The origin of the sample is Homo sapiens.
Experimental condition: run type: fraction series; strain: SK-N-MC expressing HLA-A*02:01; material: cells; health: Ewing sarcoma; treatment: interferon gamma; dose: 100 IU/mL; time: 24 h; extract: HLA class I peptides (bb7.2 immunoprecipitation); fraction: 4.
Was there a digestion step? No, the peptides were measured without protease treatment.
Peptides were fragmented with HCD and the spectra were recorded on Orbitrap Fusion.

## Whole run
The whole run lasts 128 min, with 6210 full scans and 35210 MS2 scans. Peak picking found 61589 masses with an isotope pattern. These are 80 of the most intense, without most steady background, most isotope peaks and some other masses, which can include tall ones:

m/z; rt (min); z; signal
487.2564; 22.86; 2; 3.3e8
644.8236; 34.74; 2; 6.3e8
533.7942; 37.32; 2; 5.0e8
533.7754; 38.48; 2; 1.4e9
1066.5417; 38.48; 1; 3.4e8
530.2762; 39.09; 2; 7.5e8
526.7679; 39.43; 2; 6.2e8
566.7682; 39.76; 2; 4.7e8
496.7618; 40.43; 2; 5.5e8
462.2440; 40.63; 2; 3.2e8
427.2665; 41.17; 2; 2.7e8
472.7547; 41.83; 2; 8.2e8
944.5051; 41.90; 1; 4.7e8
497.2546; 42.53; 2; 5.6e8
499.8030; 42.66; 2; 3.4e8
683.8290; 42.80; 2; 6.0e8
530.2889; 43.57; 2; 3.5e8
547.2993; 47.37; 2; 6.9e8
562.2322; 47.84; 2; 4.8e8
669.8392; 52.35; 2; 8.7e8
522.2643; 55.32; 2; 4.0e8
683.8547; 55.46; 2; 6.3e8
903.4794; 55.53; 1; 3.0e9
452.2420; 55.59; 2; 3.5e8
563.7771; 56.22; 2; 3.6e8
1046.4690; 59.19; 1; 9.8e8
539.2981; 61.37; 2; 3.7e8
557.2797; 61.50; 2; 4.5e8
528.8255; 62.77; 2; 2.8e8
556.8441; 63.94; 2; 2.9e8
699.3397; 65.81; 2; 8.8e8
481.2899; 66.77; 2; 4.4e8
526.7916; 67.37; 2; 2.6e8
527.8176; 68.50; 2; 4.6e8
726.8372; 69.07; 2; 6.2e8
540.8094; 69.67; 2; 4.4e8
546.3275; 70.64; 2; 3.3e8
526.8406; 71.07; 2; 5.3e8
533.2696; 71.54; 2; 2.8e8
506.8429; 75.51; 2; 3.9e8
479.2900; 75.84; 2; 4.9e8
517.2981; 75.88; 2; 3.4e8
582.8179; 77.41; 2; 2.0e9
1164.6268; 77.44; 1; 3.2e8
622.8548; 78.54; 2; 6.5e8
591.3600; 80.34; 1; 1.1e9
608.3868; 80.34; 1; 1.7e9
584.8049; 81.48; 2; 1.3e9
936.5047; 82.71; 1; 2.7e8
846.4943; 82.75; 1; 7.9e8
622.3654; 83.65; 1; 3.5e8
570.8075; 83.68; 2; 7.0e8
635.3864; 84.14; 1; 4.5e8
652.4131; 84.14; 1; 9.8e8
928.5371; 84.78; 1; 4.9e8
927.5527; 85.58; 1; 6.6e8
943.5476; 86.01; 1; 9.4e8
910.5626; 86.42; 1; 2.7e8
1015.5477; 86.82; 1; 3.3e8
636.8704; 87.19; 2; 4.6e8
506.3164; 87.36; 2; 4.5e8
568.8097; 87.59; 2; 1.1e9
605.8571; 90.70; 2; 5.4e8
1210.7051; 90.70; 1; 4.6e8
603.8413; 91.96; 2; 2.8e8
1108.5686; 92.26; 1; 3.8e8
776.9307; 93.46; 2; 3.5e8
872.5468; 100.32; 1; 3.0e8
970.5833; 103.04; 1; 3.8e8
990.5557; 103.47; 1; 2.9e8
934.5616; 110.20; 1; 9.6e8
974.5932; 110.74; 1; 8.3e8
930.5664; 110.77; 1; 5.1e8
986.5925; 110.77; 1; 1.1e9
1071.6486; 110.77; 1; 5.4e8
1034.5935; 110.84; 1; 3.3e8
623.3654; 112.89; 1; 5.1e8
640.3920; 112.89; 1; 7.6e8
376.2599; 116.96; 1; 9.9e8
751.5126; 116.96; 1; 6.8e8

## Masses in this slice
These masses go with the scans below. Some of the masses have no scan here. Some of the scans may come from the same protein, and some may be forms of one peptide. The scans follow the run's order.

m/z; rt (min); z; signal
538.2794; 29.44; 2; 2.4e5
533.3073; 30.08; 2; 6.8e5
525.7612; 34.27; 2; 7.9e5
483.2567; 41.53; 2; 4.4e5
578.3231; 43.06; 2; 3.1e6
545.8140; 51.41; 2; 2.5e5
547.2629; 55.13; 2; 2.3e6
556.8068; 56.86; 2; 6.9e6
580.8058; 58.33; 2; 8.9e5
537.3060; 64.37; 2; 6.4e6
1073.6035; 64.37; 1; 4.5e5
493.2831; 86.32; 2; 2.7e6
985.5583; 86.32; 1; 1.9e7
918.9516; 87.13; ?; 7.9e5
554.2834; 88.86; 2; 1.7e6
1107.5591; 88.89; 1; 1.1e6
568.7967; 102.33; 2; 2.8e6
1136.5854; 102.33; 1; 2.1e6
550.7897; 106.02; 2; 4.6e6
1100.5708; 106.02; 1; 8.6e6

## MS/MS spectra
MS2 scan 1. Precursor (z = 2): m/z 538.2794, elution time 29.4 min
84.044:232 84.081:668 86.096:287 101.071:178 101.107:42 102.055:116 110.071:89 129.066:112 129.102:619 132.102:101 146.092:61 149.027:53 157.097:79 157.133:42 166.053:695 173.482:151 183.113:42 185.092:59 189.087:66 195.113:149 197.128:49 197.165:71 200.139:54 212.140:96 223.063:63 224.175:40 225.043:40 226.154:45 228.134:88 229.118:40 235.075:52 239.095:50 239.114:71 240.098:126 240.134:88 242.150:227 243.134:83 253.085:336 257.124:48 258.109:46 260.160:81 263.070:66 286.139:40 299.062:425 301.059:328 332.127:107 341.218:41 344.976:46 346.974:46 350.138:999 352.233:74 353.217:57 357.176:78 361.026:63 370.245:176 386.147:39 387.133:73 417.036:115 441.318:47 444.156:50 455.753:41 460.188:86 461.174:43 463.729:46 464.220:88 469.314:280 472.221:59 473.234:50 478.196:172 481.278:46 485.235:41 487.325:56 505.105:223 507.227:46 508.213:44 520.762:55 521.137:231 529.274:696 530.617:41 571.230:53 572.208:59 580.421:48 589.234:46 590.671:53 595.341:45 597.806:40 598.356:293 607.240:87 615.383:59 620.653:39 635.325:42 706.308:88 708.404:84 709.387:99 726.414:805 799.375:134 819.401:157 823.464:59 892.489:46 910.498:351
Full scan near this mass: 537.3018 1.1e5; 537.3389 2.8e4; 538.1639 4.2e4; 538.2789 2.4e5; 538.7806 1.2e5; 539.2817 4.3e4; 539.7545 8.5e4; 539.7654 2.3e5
Ions assigned: {"y1 +M[Oxidation]": 166.053, "y2 +S": 253.085, "y3 +P": 350.138, "y4 +Q": 478.196, "y5 +E": 607.240, "y6 +V": 706.308, "b3 +KLQ": 370.245, "b4 +V": 469.314, "b5 +E": 598.356, "b6 +Q": 726.414, "b7 +P": 823.464, "b8 +S": 910.498, "b8++": 455.753, "y2-CH4SO": 189.087, "y2-H2O": 235.075, "y3-CH4SO": 286.139, "y3-H2O": 332.127, "y4-H2O": 460.188, "y4-NH3": 461.174, "y5-H2O": 589.234, "b2-H2O": 224.175, "b3-H2O": 352.233, "b3-NH3": 353.217, "b4-H2O++": 226.154, "b6-H2O": 708.404, "b6-NH3": 709.387, "b8-H2O": 892.489, "a1": 101.107, "a4": 441.318, "precursor-H2O++": 529.274, "internal PS-CO": 157.097, "internal PS": 185.092, "internal QV-CO": 200.139, "internal QV": 228.134, "internal VE": 229.118, "internal EQ-H2O": 240.098, "internal LQ": 242.150, "internal EQ": 258.109, "internal LQV": 341.218, "internal QVE": 357.176, "internal QVEQ": 485.235, "imm(E-H2O)": 84.044, "imm(K-NH3)": 84.081, "imm(L/I)": 86.096, "imm(Q)": 101.071, "imm(E)": 102.055}
Top hit: KLQVEQPSM[Oxidation]
Confidence in the match: 0.99
Runners-up: none
Protein: Nesprin-1 (SYNE1, Q8NF91)

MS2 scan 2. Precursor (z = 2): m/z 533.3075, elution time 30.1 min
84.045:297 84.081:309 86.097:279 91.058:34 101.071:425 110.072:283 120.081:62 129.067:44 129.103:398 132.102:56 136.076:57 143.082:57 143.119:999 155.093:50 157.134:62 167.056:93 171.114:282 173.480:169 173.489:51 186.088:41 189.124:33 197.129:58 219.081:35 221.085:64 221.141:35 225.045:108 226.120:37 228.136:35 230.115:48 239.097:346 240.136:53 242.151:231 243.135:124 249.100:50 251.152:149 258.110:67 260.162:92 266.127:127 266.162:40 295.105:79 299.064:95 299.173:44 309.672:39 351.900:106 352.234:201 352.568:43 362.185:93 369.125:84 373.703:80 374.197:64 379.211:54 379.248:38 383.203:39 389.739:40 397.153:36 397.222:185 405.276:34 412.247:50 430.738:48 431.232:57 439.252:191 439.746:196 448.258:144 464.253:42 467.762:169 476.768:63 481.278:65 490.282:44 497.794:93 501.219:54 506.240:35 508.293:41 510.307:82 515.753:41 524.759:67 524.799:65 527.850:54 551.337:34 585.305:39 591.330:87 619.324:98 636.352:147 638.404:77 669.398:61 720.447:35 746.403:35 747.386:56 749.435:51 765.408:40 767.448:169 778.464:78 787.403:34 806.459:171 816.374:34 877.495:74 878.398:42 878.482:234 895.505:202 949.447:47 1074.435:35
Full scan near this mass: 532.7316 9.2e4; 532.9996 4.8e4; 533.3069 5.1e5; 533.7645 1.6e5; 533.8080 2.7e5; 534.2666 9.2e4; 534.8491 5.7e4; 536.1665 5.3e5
Ions assigned: {"y1 +L": 132.102, "y2 +Q": 260.162, "y3 +H": 397.222, "y4 +L": 510.307, "y5 +K": 638.404, "y6 +E": 767.448, "y7 +Q": 895.505, "y7++": 448.258, "y8++ +V": 497.794, "b2 +AV": 171.114, "b3 +Q": 299.173, "b6 +EKL": 669.398, "b7 +H": 806.459, "b8++ +Q": 467.762, "y2-H2O": 242.151, "y2-NH3": 243.135, "y3-H2O": 379.211, "y6-H2O": 749.435, "y7-H2O": 877.495, "y7-NH3": 878.482, "y7-H2O++": 439.252, "y7-NH3++": 439.746, "a2": 143.119, "a7": 778.464, "precursor-NH3++": 524.799, "internal VQ": 228.136, "internal QE-CO": 230.115, "internal LH": 251.152, "internal QE": 258.110, "internal HQ": 266.127, "internal KLH": 379.248, "internal EKLH": 508.293, "imm(E-H2O)": 84.045, "imm(K-NH3)": 84.081, "imm(L/I)": 86.097, "imm(Q)": 101.071, "imm(H)": 110.072}
Top hit: AVQEKLHQL
Confidence in the match: 0.99
Runners-up: none
Protein: Nesprin-1 (SYNE1, Q8NF91)

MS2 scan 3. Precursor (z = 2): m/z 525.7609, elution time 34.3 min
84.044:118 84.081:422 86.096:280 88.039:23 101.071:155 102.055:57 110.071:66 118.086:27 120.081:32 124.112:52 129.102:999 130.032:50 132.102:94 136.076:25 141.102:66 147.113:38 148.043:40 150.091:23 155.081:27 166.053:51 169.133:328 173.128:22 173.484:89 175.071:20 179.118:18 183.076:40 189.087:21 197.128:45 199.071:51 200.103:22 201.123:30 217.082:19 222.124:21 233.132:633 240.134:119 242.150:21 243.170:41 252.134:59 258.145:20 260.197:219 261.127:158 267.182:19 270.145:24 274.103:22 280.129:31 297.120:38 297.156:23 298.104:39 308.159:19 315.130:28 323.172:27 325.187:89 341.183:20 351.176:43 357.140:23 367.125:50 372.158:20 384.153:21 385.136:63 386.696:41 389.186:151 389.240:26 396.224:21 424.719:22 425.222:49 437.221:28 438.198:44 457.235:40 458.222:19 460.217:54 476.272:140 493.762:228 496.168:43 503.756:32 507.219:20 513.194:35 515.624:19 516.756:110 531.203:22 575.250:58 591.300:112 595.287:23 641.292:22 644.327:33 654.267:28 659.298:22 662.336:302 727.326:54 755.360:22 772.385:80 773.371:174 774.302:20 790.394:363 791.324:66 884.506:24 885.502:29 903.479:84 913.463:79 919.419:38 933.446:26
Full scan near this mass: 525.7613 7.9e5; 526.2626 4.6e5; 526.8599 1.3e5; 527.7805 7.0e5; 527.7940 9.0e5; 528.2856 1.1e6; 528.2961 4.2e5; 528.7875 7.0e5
Ions assigned: {"y1 +L": 132.102, "y2 +K": 260.197, "y3 +E": 389.240, "y4 +S": 476.272, "y5 +D": 591.300, "y6 +A": 662.336, "y7 +Q": 790.394, "y8 +L": 903.479, "b2 +M[Oxidation]L": 261.127, "b3 +Q": 389.186, "b5 +AD": 575.250, "b7 +SE": 791.324, "b8 +K": 919.419, "y2-NH3": 243.170, "y6-H2O": 644.327, "y7-H2O": 772.385, "y7-NH3": 773.371, "y7-H2O++": 386.696, "b2-CH4SO": 197.128, "b3-CH4SO": 325.187, "b3-NH3": 372.158, "b4-CH4SO": 396.224, "b7-CH4SO": 727.326, "b7-NH3": 774.302, "a2": 233.132, "precursor-CH4SO++": 493.762, "precursor-H2O++": 516.756, "internal SE-CO": 189.087, "internal SE-H2O": 199.071, "internal QA": 200.103, "internal SE": 217.082, "internal EK-H2O": 240.134, "internal LQ": 242.150, "internal EK": 258.145, "internal ADS": 274.103, "internal QAD": 315.130, "imm(E-H2O)": 84.044, "imm(K-NH3)": 84.081, "imm(L/I)": 86.096, "imm(D)": 88.039, "imm(Q)": 101.071, "imm(E)": 102.055}
Top hit: M[Oxidation]LQADSEKL
Confidence in the match: 0.99
Runners-up: none
Protein: Arf-GAP with coiled-coil, ANK repeat and PH domain-containing protein 2 (ACAP2, Q15057) (or a close relative)

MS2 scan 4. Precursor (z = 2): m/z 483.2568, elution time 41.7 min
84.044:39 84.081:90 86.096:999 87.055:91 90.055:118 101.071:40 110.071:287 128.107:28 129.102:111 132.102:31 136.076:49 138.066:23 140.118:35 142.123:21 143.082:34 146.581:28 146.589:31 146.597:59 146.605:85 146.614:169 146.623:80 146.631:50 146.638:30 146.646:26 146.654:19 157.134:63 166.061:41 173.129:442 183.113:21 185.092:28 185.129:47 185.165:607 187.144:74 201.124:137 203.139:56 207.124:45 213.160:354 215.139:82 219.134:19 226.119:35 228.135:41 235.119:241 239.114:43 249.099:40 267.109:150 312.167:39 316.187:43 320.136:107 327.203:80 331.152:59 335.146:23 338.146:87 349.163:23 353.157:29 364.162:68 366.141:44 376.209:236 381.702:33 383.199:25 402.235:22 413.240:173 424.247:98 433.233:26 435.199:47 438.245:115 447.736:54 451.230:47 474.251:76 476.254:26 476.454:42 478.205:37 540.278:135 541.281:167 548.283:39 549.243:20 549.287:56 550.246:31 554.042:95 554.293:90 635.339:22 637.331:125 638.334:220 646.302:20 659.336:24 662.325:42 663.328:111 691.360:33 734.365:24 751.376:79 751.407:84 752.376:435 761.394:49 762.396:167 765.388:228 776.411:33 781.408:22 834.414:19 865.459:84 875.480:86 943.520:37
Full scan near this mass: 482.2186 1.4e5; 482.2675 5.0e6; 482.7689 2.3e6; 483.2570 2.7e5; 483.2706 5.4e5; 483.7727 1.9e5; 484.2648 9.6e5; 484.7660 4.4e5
Ions assigned: {"y1 +L": 132.102, "y2 +S": 219.134, "y3 +P": 316.187, "y4 +P": 413.240, "y7 +SQH": 765.388, "y7++": 383.199, "b2 +SL": 201.124, "b8": 834.414, "b2-H2O": 183.113, "a2": 173.129, "precursor-H2O++": 474.251, "internal SQH-H2O": 335.146, "internal SQH": 353.157, "imm(Q-NH3)": 84.044, "imm(L/I)": 86.096, "imm(Q)": 101.071, "imm(H)": 110.071}
Top hit: SLSQHPPSL
Confidence in the match: 0.95
Runners-up: none
Protein: Ribosomal RNA-processing protein 8 (RRP8, O43159)
Apparently also in the isolation window: VLNPHEALA/2 at m/z 482.27, with y1 90.055, y2 203.139, b2 213.160, b3 327.203, y5 540.278, y6 637.331, y7 751.376, b7 761.394

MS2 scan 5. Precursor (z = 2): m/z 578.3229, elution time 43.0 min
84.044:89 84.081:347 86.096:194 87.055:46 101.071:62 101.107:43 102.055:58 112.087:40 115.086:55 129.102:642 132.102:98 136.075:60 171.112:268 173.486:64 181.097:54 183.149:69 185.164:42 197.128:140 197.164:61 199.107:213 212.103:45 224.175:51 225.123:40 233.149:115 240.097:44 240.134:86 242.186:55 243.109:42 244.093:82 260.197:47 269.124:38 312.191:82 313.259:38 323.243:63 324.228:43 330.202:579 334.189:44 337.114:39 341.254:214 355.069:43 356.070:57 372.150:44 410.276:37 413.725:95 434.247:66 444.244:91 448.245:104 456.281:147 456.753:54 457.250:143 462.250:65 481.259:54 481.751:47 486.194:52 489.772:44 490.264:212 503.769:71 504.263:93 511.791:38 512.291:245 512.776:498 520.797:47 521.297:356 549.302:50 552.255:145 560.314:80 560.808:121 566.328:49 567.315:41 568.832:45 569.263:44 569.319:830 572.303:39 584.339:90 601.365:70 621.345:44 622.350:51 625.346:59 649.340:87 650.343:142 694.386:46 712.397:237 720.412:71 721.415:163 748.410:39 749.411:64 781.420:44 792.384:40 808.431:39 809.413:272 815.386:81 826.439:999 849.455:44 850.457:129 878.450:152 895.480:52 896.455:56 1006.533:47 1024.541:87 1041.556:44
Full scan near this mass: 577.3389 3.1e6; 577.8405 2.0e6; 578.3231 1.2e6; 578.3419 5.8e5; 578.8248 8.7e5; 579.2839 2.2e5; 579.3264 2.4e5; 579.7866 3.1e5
Ions assigned: {"y1 +L": 132.102, "y2 +T": 233.149, "y3 +P": 330.202, "y4 +N": 444.244, "y5 +Q": 572.303, "y7 +DQ": 815.386, "b2 +KL": 242.186, "b3 +V": 341.254, "b4 +D": 456.281, "b5 +Q": 584.339, "b6 +Q": 712.397, "b7 +N": 826.439, "b7++": 413.725, "b8++ +P": 462.250, "b9 +T": 1024.541, "b9++": 512.776, "y3-H2O": 312.191, "b2-H2O": 224.175, "b3-H2O": 323.243, "b3-NH3": 324.228, "b5-H2O": 566.328, "b5-NH3": 567.315, "b6-H2O": 694.386, "b7-H2O": 808.431, "b7-NH3": 809.413, "b9-H2O": 1006.533, "b9-H2O++": 503.769, "b9-NH3++": 504.263, "a1": 101.107, "a3": 313.259, "precursor-H2O++": 569.319, "internal PT-CO": 171.112, "internal PT-H2O": 181.097, "internal PT": 199.107, "internal NP": 212.103, "internal QN": 243.109, "internal DQ": 244.093, "internal DQQ": 372.150, "internal DQQN": 486.194, "imm(Q-NH3)": 84.044, "imm(K-NH3)": 84.081, "imm(L/I)": 86.096, "imm(N)": 87.055, "imm(Q)": 101.071}
Top hit: KLVDQQNPTL
Confidence in the match: 0.99
Runners-up: none
Protein: Zinc finger protein 449 (ZNF449, Q6P9G9)

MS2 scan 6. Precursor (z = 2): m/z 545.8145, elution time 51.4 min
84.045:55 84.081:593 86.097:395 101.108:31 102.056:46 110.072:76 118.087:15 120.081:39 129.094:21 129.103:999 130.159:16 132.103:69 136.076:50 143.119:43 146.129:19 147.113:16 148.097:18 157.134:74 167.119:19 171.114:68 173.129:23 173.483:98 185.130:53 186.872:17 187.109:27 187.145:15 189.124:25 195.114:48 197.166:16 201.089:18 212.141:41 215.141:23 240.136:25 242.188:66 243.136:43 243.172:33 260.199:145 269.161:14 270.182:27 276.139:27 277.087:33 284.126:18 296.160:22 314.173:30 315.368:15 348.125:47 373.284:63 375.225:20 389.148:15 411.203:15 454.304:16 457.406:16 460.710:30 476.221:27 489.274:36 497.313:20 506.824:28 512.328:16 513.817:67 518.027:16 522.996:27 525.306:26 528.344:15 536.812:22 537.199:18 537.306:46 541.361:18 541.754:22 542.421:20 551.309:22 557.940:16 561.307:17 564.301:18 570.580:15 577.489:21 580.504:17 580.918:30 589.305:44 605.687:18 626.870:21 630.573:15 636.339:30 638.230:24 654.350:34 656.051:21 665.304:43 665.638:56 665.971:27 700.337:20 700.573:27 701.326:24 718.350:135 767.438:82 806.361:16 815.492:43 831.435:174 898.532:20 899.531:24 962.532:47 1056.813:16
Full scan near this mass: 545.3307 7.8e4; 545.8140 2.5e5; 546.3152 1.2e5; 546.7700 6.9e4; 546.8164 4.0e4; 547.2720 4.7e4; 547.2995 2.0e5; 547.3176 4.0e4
Ions assigned: {"y1 +L": 132.103, "y2 +K": 260.199, "y3 +L": 373.284, "y7": 815.492, "y8 +M[Oxidation]": 962.532, "b2 +KM[Oxidation]": 276.139, "b4 +EA": 476.221, "b5 +I": 589.305, "b6 +E": 718.350, "b7 +L": 831.435, "y2-H2O": 242.188, "y2-NH3": 243.172, "y8-CH4SO": 898.532, "b2-CH4SO": 212.141, "b5-CH4SO": 525.306, "b6-CH4SO": 654.350, "b6-H2O": 700.337, "b6-NH3": 701.326, "b7-CH4SO": 767.438, "a1": 101.108, "a5": 561.307, "precursor-CH4SO++": 513.817, "precursor-H2O++": 536.812, "precursor-NH3++": 537.306, "internal EAI-H2O": 296.160, "internal EAI": 314.173, "internal M[Oxidation]EA": 348.125, "imm(E-H2O)": 84.045, "imm(K-NH3)": 84.081, "imm(L/I)": 86.097, "imm(E)": 102.056}
Top hit: KM[Oxidation]EAIELKL
Confidence in the match: 0.99
Runners-up: none
Protein: Nesprin-1 (SYNE1, Q8NF91)

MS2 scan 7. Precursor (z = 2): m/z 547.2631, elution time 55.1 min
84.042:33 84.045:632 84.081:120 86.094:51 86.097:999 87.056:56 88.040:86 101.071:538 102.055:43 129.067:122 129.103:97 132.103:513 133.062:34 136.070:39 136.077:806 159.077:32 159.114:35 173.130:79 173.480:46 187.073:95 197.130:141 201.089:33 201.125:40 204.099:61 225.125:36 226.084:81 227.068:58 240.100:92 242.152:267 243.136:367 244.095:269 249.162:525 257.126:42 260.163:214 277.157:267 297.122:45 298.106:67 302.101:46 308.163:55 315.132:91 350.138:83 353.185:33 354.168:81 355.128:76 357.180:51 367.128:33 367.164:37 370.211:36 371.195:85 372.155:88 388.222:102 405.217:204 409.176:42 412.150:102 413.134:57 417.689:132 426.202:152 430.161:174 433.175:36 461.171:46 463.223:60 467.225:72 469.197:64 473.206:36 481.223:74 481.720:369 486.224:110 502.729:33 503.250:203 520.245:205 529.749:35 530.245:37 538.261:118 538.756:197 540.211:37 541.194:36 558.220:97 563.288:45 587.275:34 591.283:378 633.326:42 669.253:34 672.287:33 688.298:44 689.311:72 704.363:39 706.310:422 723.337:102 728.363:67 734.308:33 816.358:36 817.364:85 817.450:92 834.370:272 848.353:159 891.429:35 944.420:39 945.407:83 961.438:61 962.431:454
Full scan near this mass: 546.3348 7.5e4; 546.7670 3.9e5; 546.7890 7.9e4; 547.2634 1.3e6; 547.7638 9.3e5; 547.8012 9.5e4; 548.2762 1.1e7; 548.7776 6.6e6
Ions assigned: {"y1 +L": 132.103, "y2 +Q": 260.163, "y3 +Q": 388.222, "y4 +D": 503.250, "y6 +DA": 689.311, "b2 +YL": 277.157, "b3 +Q": 405.217, "b4 +D": 520.245, "b5 +A": 591.283, "b6 +D": 706.310, "b7 +Q": 834.370, "b8 +Q": 962.431, "y2-H2O": 242.152, "y2-NH3": 243.136, "y3-H2O": 370.211, "y3-NH3": 371.195, "y4-NH3": 486.224, "y6-NH3": 672.287, "b6-H2O": 688.298, "b7-H2O": 816.358, "b8-H2O": 944.420, "b8-NH3": 945.407, "a2": 249.162, "a5": 563.288, "precursor-H2O++": 538.261, "precursor-NH3++": 538.756, "internal DA-CO": 159.077, "internal DA": 187.073, "internal QD": 244.095, "internal QQ": 257.126, "internal DAD": 302.101, "internal QDA": 315.132, "internal LQD": 357.180, "internal DQQ": 372.155, "internal QDAD": 430.161, "imm(Q-NH3)": 84.045, "imm(L/I)": 86.097, "imm(D)": 88.040, "imm(Q)": 101.071, "imm(Y)": 136.077}
Top hit: YLQDADQQL
Confidence in the match: 0.99
Runners-up: none
Protein: Nesprin-1 (SYNE1, Q8NF91)

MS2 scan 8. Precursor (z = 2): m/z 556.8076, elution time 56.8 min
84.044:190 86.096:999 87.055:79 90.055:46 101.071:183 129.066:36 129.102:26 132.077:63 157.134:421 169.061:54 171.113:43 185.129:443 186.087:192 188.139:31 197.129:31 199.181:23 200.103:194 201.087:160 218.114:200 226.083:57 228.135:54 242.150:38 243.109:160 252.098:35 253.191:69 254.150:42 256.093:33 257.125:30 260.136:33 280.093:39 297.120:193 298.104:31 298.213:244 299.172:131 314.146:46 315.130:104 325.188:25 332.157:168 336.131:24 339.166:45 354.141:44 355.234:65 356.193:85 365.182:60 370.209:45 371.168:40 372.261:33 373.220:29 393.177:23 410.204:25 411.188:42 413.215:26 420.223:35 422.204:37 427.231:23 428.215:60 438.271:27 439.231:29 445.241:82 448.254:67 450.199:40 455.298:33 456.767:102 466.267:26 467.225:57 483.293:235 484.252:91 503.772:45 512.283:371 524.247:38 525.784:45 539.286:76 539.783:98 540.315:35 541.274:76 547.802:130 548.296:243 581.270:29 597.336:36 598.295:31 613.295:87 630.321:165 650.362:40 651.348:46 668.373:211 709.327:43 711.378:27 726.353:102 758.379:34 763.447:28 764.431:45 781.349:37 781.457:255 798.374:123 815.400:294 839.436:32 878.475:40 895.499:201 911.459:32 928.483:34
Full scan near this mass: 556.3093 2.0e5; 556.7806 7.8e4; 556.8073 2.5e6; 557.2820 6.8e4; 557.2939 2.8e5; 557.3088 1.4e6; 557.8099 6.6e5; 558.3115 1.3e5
Ions assigned: {"y1 +A": 90.055, "y2 +Q": 218.114, "y3 +N": 332.157, "y4 +L": 445.241, "y6 +GQ": 630.321, "y7 +Q": 758.379, "y8 +G": 815.400, "y9 +I": 928.483, "b2 +AL": 185.129, "b3 +I": 298.213, "b4 +G": 355.234, "b5 +Q": 483.293, "b6 +G": 540.315, "b7 +Q": 668.373, "b8 +L": 781.457, "b9 +N": 895.499, "y2-H2O": 200.103, "y2-NH3": 201.087, "y3-H2O": 314.146, "y3-NH3": 315.130, "y4-H2O": 427.231, "y4-NH3": 428.215, "y6-NH3": 613.295, "y8-NH3": 798.374, "y9-NH3": 911.459, "b5-NH3": 466.267, "b7-H2O": 650.362, "b7-NH3": 651.348, "b8-H2O": 763.447, "b8-NH3": 764.431, "b9-NH3": 878.475, "a2": 157.134, "a5": 455.298, "precursor-H2O++": 547.802, "precursor-NH3++": 548.296, "internal IG": 171.113, "internal GQ": 186.087, "internal LN": 228.135, "internal QL": 242.150, "internal NQ": 243.109, "internal IGQ": 299.172, "internal QLN": 356.193, "internal GQGQ": 371.168, "internal GQLN": 413.215, "internal QLNQ": 484.252, "imm(Q-NH3)": 84.044, "imm(L/I)": 86.096, "imm(N)": 87.055, "imm(Q)": 101.071}
Top hit: ALIGQGQLNQA
Confidence in the match: 0.99
Runners-up: none
Protein: Signal recognition particle subunit SRP72 (SRP72, O76094)

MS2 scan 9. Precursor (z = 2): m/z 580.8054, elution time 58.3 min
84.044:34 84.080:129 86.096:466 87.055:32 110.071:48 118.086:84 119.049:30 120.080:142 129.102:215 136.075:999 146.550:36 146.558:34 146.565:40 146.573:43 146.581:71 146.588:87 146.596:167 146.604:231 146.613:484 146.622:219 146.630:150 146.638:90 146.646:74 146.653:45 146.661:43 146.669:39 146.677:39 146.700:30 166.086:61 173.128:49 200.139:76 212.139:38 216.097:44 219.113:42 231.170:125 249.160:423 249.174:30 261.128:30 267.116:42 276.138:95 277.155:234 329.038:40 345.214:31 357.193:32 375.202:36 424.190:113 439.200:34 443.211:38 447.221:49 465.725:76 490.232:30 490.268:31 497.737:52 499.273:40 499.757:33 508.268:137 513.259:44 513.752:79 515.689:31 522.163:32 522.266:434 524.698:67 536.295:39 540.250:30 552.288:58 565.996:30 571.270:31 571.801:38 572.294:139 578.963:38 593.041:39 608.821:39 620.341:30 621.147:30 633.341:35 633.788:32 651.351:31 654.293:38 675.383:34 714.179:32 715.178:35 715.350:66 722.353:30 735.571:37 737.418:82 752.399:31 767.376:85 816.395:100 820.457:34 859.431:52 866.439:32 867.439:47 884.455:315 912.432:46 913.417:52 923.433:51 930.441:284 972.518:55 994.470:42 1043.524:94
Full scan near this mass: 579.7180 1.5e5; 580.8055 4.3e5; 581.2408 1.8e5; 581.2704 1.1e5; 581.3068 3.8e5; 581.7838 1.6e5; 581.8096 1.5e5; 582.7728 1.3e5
Ions assigned: {"y1 +V": 118.086, "y2 +L": 231.170, "y3 +N": 345.214, "y6 +KYT": 737.418, "y7 +M[Oxidation]": 884.455, "y8++ +L": 499.273, "b2 +YL": 277.155, "b3 +M[Oxidation]": 424.190, "b4 +K": 552.288, "b5 +Y": 715.350, "b6 +T": 816.395, "b7 +N": 930.441, "b7++": 465.725, "b8 +L": 1043.524, "b8++": 522.266, "y7-CH4SO": 820.457, "y7-H2O": 866.439, "y8-H2O++": 490.268, "b5-CH4SO": 651.351, "b6-CH4SO": 752.399, "b7-H2O": 912.432, "b7-NH3": 913.417, "b8-H2O++": 513.259, "b8-NH3++": 513.752, "a2": 249.160, "precursor-H2O++": 571.801, "precursor-NH3++": 572.294, "internal TN": 216.097, "internal LM[Oxidation]": 261.128, "internal M[Oxidation]K": 276.138, "internal M[Oxidation]KY": 439.200, "internal M[Oxidation]KYT": 540.250, "imm(K-NH3)": 84.080, "imm(L/I)": 86.096, "imm(N)": 87.055, "imm(Y)": 136.075}
Top hit: YLM[Oxidation]KYTNLV
Confidence in the match: 0.99
Runners-up: none
Protein: Oxysterol-binding protein-related protein 11 (OSBPL11, Q9BXB4)

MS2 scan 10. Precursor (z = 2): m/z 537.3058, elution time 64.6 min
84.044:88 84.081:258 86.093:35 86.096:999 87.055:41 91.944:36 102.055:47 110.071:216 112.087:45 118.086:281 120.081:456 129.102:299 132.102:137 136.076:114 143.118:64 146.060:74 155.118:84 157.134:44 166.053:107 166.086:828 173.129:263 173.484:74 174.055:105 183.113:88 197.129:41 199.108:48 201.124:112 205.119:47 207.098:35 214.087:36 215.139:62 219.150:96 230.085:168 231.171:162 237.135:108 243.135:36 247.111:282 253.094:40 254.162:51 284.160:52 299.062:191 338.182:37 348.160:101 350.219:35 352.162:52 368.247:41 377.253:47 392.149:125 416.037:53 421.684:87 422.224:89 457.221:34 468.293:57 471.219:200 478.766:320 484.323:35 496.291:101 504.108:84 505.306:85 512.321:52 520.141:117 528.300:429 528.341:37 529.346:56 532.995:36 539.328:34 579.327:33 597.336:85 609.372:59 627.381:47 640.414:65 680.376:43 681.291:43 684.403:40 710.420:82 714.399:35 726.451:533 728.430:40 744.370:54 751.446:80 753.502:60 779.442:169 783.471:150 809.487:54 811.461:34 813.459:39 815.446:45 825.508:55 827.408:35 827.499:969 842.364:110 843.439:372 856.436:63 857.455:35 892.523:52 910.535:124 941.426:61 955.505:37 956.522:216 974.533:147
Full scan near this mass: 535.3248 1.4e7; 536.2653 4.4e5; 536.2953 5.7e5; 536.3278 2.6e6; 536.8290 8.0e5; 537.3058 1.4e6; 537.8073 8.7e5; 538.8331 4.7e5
Ions assigned: {"y1 +V": 118.086, "y2 +L": 231.171, "y6": 726.451, "y7 +T": 827.499, "y8 +M[Oxidation]": 974.533, "b2 +VM[Oxidation]": 247.111, "b3 +T": 348.160, "b6 +PRI": 714.399, "b7 +E": 843.439, "b7++": 422.224, "b8 +L": 956.522, "b8++": 478.766, "y7-H2O": 809.487, "y8-CH4SO": 910.535, "b2-CH4SO": 183.113, "b3-CH4SO": 284.160, "b7-CH4SO": 779.442, "b8-CH4SO": 892.523, "a7": 815.446, "precursor-CH4SO++": 505.306, "precursor-H2O++": 528.300, "internal TPRI": 468.293, "internal PRIE": 496.291, "internal RIEL": 512.321, "internal PRIEL": 609.372, "imm(E-H2O)": 84.044, "imm(L/I)": 86.096, "imm(E)": 102.055, "imm(R-NH3)": 112.087}
Top hit: VM[Oxidation]TPRIELV
Confidence in the match: 0.99
Runners-up: none
Protein: Inosine-5'-monophosphate dehydrogenase 1 (IMPDH1, P20839)

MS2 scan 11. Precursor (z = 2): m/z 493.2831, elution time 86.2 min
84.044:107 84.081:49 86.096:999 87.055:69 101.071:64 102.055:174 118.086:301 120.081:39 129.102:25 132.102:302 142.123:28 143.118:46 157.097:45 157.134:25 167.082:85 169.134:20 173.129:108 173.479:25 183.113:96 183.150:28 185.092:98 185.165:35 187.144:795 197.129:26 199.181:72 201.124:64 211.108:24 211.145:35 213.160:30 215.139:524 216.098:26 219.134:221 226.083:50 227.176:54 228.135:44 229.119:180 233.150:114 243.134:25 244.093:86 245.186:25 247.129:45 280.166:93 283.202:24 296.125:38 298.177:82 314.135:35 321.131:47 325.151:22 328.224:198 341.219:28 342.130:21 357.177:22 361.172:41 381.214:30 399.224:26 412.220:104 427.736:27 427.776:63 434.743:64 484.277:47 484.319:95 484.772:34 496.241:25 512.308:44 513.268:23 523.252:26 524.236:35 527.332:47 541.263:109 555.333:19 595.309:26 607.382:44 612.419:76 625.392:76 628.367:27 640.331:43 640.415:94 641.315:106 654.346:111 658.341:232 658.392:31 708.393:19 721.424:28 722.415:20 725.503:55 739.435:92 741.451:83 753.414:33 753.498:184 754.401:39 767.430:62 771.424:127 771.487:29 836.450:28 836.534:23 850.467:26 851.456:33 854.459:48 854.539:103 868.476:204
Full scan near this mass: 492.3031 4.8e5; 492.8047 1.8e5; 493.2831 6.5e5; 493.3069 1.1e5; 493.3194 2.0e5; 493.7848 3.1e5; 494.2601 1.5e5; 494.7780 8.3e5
Ions assigned: {"y1 +V": 118.086, "y2 +E": 247.129, "y3 +N": 361.172, "y6 +PSL": 658.341, "y7 +L": 771.424, "b2 +TI": 215.139, "b3 +L": 328.224, "b5 +PS": 512.308, "b6 +L": 625.392, "b7 +N": 739.435, "b8 +E": 868.476, "y2-H2O": 229.119, "y6-H2O": 640.331, "y6-NH3": 641.315, "y7-H2O": 753.414, "y7-NH3": 754.401, "b2-H2O": 197.129, "b6-H2O": 607.382, "b7-H2O": 721.424, "b7-NH3": 722.415, "b8-H2O": 850.467, "b8-NH3": 851.456, "a2": 187.144, "precursor-H2O++": 484.277, "precursor-NH3++": 484.772, "internal PS-CO": 157.097, "internal PS-H2O": 167.082, "internal SL-CO": 173.129, "internal SL-H2O": 183.113, "internal LP-CO": 183.150, "internal PS": 185.092, "internal IL-CO": 199.181, "internal SL": 201.124, "internal LP": 211.145, "internal NE-CO": 216.098, "internal NE-H2O": 226.083, "internal IL": 227.176, "internal LN": 228.135, "internal NE": 244.093, "internal LPS-H2O": 280.166, "internal LPS": 298.177, "internal LNE": 357.177, "internal PSLN": 412.220, "internal PSLNE": 541.263, "imm(E-H2O)": 84.044, "imm(L/I)": 86.096, "imm(N)": 87.055, "imm(E)": 102.055}
Top hit: TILPSLNEV
Confidence in the match: 0.99
Runners-up: none
Protein: Nesprin-1 (SYNE1, Q8NF91)

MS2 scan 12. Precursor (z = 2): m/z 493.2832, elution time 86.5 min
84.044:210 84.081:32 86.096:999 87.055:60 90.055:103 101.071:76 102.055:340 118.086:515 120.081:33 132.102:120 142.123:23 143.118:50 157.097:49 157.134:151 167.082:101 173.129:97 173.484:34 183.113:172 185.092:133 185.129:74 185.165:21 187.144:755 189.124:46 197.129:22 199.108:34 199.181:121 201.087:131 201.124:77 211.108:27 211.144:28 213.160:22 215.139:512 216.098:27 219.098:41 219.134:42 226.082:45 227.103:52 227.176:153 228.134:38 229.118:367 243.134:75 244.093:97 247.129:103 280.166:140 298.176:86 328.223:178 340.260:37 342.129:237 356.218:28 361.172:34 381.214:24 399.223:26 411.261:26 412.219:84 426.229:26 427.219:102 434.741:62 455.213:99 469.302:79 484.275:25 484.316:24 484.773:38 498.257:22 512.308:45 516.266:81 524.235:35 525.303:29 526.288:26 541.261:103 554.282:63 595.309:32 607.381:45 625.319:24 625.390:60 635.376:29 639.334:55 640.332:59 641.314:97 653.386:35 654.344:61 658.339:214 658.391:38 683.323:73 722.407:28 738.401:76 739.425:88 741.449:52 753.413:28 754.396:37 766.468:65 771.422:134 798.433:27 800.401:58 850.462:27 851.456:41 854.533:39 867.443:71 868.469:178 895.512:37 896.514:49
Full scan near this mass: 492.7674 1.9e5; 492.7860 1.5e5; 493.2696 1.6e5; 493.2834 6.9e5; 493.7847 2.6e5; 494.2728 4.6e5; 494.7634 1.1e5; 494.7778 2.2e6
The same precursor as scan 11 and at about the same time. The peaks in common include that scan's b3, b5, b6, y1, y2, y3, y6 and y7.
Ions assigned: {"y1 +V": 118.086, "y2 +E": 247.129, "y3 +N": 361.172, "y6 +PSL": 658.339, "y7 +L": 771.422, "b2 +TI": 215.139, "b3 +L": 328.223, "b5 +PS": 512.308, "b6 +L": 625.390, "y2-H2O": 229.118, "y6-H2O": 640.332, "y6-NH3": 641.314, "y7-H2O": 753.413, "y7-NH3": 754.396, "b2-H2O": 197.129, "b6-H2O": 607.381, "b7-NH3": 722.407, "b8-H2O": 850.462, "b8-NH3": 851.456, "a2": 187.144, "a5": 484.316, "precursor-H2O++": 484.275, "precursor-NH3++": 484.773, "internal PS-CO": 157.097, "internal PS-H2O": 167.082, "internal SL-CO": 173.129, "internal SL-H2O": 183.113, "internal PS": 185.092, "internal SL": 201.124, "internal LP": 211.144, "internal NE-CO": 216.098, "internal NE-H2O": 226.082, "internal LN": 228.134, "internal NE": 244.093, "internal LPS-H2O": 280.166, "internal LPS": 298.176, "internal ILPS": 411.261, "internal PSLN": 412.219, "internal PSLNE": 541.261, "imm(E-H2O)": 84.044, "imm(L/I)": 86.096, "imm(N)": 87.055, "imm(E)": 102.055}
Top hit: TILPSLNEV
Confidence in the match: 0.99
Runners-up: none
Protein: Nesprin-1 (SYNE1, Q8NF91)
Apparently also in the isolation window: LLLEPSLEA/2 at m/z 492.79, with y1 90.055, y2 219.098, b2 227.176, b3 340.260, b4 469.302, y5 516.266, b6 653.386, b7 766.468, b8 895.512

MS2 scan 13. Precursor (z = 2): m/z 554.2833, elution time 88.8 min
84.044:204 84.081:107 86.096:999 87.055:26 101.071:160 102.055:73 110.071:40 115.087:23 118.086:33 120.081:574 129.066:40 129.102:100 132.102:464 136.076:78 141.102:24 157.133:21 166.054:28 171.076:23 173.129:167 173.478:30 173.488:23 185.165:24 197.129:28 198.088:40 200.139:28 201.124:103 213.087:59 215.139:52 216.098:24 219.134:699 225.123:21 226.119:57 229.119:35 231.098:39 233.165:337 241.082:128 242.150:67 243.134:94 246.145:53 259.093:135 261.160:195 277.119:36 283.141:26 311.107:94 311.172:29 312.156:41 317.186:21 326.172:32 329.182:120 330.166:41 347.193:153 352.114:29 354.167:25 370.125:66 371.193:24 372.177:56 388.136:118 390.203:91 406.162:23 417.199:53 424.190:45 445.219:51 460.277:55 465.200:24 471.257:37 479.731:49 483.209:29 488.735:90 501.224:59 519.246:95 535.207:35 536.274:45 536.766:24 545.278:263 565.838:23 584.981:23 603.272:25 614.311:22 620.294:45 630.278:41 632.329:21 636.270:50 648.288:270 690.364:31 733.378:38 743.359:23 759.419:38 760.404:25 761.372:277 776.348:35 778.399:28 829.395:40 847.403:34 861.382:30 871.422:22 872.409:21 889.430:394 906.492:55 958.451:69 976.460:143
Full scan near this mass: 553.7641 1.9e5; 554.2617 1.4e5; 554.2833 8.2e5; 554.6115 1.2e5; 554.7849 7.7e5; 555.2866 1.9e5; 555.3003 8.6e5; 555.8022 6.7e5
Ions assigned: {"y1 +L": 132.102, "y2 +S": 219.134, "y3 +Q": 347.193, "y4 +I": 460.277, "y7 +EEE": 847.403, "b2 +FL": 261.160, "b3 +E": 390.203, "b4 +E": 519.246, "b5 +E": 648.288, "b6 +I": 761.372, "b7 +Q": 889.430, "b8 +S": 976.460, "y2-H2O": 201.124, "y3-H2O": 329.182, "y3-NH3": 330.166, "y7-H2O": 829.395, "b5-H2O": 630.278, "b6-H2O": 743.359, "b7-H2O": 871.422, "b7-NH3": 872.409, "b8-H2O": 958.451, "a2": 233.165, "a5": 620.294, "a6": 733.378, "precursor-H2O++": 545.278, "internal QS-H2O": 198.088, "internal LE-CO": 215.139, "internal QS": 216.098, "internal LE-H2O": 225.123, "internal EE-CO": 231.098, "internal EE-H2O": 241.082, "internal IQ": 242.150, "internal LE": 243.134, "internal EE": 259.093, "internal LEE-H2O": 354.167, "internal EEE-H2O": 370.125, "internal EIQ": 371.193, "internal LEE": 372.177, "internal EEE": 388.136, "imm(E-H2O)": 84.044, "imm(L/I)": 86.096, "imm(Q)": 101.071, "imm(E)": 102.055, "imm(F)": 120.081}
Top hit: FLEEEIQSL
Confidence in the match: 0.99
Runners-up: none
Protein: Nesprin-1 (SYNE1, Q8NF91)

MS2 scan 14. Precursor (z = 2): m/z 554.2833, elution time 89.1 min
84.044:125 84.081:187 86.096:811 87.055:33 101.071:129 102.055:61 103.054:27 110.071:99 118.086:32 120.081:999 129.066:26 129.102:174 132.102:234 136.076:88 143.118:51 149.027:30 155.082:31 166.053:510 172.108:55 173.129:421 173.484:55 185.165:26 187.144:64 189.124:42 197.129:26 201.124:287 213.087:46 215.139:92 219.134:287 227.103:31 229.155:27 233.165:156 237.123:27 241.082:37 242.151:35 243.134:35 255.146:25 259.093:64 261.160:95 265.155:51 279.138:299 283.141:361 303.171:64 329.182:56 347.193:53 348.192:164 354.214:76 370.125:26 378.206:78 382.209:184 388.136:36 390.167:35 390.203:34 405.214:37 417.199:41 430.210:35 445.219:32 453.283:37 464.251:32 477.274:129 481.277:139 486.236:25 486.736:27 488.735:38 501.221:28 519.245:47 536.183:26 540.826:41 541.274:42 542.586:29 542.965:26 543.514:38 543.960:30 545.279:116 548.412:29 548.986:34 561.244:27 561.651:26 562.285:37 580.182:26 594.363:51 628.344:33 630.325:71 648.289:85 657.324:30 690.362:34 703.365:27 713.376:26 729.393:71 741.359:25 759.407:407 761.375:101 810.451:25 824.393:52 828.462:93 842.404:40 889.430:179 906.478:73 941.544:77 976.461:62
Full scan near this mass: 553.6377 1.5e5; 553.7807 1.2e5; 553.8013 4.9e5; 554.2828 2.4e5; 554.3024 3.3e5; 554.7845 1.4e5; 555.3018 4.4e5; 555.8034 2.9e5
The same precursor as scan 13 and at about the same time. Shared peaks include that scan's b4, b5, b6, b7, b8, y1, y2 and y3.
Ions assigned: {"y1 +L": 132.102, "y2 +S": 219.134, "y3 +Q": 347.193, "b2 +FL": 261.160, "b3 +E": 390.203, "b4 +E": 519.245, "b5 +E": 648.289, "b6 +I": 761.375, "b7 +Q": 889.430, "b8 +S": 976.461, "y2-H2O": 201.124, "y3-H2O": 329.182, "a2": 233.165, "precursor-H2O++": 545.279, "internal EEE-H2O": 370.125, "internal EEE": 388.136, "internal LEEE": 501.221, "imm(E-H2O)": 84.044, "imm(L/I)": 86.096, "imm(Q)": 101.071, "imm(E)": 102.055, "imm(F)": 120.081}
Top hit: FLEEEIQSL
Confidence in the match: 0.99
Runners-up: none
Protein: Nesprin-1 (SYNE1, Q8NF91)
Apparently also in the isolation window: SLFPGQVVIM[Oxidation]/2 at m/z 553.80, with y1 166.053, y2 279.138, b3 348.192, y3 378.206, y4 477.274, b6 630.325, b7 729.393, y7 759.407, b8 828.462, y8 906.478, b9 941.544

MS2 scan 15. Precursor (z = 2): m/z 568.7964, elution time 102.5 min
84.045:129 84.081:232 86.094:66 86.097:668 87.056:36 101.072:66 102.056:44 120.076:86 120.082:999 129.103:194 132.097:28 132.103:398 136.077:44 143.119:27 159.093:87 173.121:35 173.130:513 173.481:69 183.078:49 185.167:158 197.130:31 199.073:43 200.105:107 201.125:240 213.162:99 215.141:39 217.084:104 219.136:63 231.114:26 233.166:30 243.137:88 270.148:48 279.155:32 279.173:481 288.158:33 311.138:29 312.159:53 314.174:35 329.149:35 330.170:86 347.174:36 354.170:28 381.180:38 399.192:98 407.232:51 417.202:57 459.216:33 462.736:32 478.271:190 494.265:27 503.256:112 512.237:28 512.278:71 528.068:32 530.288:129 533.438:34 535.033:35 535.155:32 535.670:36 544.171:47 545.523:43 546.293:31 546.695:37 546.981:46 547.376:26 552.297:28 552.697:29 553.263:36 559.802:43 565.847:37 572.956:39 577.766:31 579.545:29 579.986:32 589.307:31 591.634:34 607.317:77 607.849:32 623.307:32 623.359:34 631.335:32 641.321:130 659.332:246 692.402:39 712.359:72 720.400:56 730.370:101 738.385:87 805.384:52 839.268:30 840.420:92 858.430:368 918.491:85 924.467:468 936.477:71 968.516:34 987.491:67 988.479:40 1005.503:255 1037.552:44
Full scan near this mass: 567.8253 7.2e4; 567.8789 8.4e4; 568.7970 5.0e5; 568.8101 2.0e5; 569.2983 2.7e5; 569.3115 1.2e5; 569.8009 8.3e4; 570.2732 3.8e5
Ions assigned: {"y1 +L": 132.103, "y2 +F": 279.173, "y3 +Q": 407.232, "y4 +A": 478.271, "y5 +E": 607.317, "y6 +L": 720.400, "y8 +SE": 936.477, "b2 +SL": 201.125, "b3 +S": 288.158, "b4 +E": 417.202, "b5 +L": 530.288, "b6 +E": 659.332, "b7 +A": 730.370, "b8 +Q": 858.430, "b9 +F": 1005.503, "y5-H2O": 589.307, "b3-H2O": 270.148, "b4-H2O": 399.192, "b5-H2O": 512.278, "b6-H2O": 641.321, "b7-H2O": 712.359, "b8-H2O": 840.420, "b9-H2O": 987.491, "b9-NH3": 988.479, "a2": 173.130, "a6": 631.335, "internal SE-H2O": 199.073, "internal AQ": 200.105, "internal EL-CO": 215.141, "internal SE": 217.084, "internal EL": 243.137, "internal EAQ-H2O": 311.138, "internal LSE-H2O": 312.159, "internal LEA": 314.174, "internal EAQ": 329.149, "internal LSE": 330.170, "internal AQF": 347.174, "internal SELE": 459.216, "imm(E-H2O)": 84.045, "imm(L/I)": 86.097, "imm(Q)": 101.072, "imm(E)": 102.056, "imm(F)": 120.082}
Top hit: SLSELEAQFL
Confidence in the match: 0.99
Runners-up: none
Protein: Nesprin-1 (SYNE1, Q8NF91)

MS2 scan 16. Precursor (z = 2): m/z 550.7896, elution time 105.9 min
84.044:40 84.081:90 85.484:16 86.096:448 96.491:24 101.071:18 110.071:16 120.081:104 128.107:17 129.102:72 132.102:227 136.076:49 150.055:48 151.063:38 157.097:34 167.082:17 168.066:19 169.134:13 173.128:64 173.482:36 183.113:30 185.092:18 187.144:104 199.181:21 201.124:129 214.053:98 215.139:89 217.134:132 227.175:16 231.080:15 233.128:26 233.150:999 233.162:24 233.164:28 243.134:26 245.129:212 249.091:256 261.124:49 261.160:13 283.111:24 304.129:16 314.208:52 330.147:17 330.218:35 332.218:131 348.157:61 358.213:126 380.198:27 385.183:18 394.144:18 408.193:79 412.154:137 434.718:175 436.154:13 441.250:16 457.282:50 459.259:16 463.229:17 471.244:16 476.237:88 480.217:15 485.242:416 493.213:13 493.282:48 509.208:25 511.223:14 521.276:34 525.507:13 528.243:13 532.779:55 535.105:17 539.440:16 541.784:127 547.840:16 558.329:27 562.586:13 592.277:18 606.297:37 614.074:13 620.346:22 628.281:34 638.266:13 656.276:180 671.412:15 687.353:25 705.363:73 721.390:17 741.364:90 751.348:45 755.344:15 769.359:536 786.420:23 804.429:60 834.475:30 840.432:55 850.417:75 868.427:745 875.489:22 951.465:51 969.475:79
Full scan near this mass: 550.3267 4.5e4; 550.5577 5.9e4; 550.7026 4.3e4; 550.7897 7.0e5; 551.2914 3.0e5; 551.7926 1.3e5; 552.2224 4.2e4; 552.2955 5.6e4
Ions assigned: {"y1 +L": 132.102, "y2 +T": 233.150, "y3 +V": 332.218, "b2 +TM[Oxidation]": 249.091, "b3 +Y": 412.154, "b4 +P": 509.208, "b5 +F": 656.276, "b6 +I": 769.359, "b7 +V": 868.427, "b8 +T": 969.475, "y2-H2O": 215.139, "y3-H2O": 314.208, "y6-H2O": 671.412, "y7-H2O": 834.475, "b2-CH4SO": 185.092, "b2-H2O": 231.080, "b3-CH4SO": 348.157, "b3-H2O": 394.144, "b5-CH4SO": 592.277, "b5-H2O": 638.266, "b6-CH4SO": 705.363, "b6-H2O": 751.348, "b7-CH4SO": 804.429, "b7-H2O": 850.417, "b8-H2O": 951.465, "a5": 628.281, "a6": 741.364, "a7": 840.432, "precursor-H2O++": 541.784, "internal VT-CO": 173.128, "internal VT-H2O": 183.113, "internal VT": 201.124, "internal PF-CO": 217.134, "internal YP-CO": 233.128, "internal FI-CO": 233.164, "internal PF": 245.129, "internal YP": 261.124, "internal FI": 261.160, "internal PFI": 358.213, "internal YPF": 408.193, "internal PFIV": 457.282, "internal YPFI": 521.276, "internal PFIVT": 558.329, "imm(L/I)": 86.096, "imm(F)": 120.081, "imm(Y)": 136.076}
Top hit: TM[Oxidation]YPFIVTL
Confidence in the match: 0.99
Runners-up: none
Protein: Zinc finger protein 449 (ZNF449, Q6P9G9)

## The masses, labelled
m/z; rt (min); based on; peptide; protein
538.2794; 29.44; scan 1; KLQVEQPSM[Oxidation]; SYNE1
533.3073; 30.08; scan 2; AVQEKLHQL; SYNE1
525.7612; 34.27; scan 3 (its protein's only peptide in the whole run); M[Oxidation]LQADSEKL; ACAP2 (or a close relative) (rests on one peptide)
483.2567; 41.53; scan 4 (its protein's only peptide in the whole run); SLSQHPPSL; RRP8 (rests on one peptide)
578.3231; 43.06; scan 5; KLVDQQNPTL; ZNF449
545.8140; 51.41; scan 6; KM[Oxidation]EAIELKL; SYNE1
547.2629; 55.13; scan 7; YLQDADQQL; SYNE1
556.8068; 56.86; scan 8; ALIGQGQLNQA; SRP72
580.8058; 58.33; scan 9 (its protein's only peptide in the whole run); YLM[Oxidation]KYTNLV; OSBPL11 (rests on one peptide)
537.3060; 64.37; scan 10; VM[Oxidation]TPRIELV; IMPDH1
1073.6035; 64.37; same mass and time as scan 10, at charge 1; VM[Oxidation]TPRIELV; IMPDH1
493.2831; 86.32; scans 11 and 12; TILPSLNEV; SYNE1
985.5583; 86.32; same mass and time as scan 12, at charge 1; TILPSLNEV; SYNE1
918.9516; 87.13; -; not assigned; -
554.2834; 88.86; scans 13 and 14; FLEEEIQSL; SYNE1
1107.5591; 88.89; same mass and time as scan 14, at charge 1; FLEEEIQSL; SYNE1
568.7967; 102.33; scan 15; SLSELEAQFL; SYNE1
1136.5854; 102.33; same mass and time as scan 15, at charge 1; SLSELEAQFL; SYNE1
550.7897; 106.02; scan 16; TM[Oxidation]YPFIVTL; ZNF449
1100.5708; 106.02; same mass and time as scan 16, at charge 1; TM[Oxidation]YPFIVTL; ZNF449

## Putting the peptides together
- Scans 1, 2, 6, 7, 11, 12, 13, 14 and 15: 7 peptides of Nesprin-1 (SYNE1, Q8NF91). These scans cover residues 3699-3707, 4145-4153, 4628-4636, 4686-4695, 5978-5986, 6549-6557 and 6897-6905 of its 8797 residues.
- Scans 5 and 16: 2 peptides of Zinc finger protein 449 (ZNF449, Q6P9G9). These scans cover residues 244-252 and 286-295 of its 518 residues.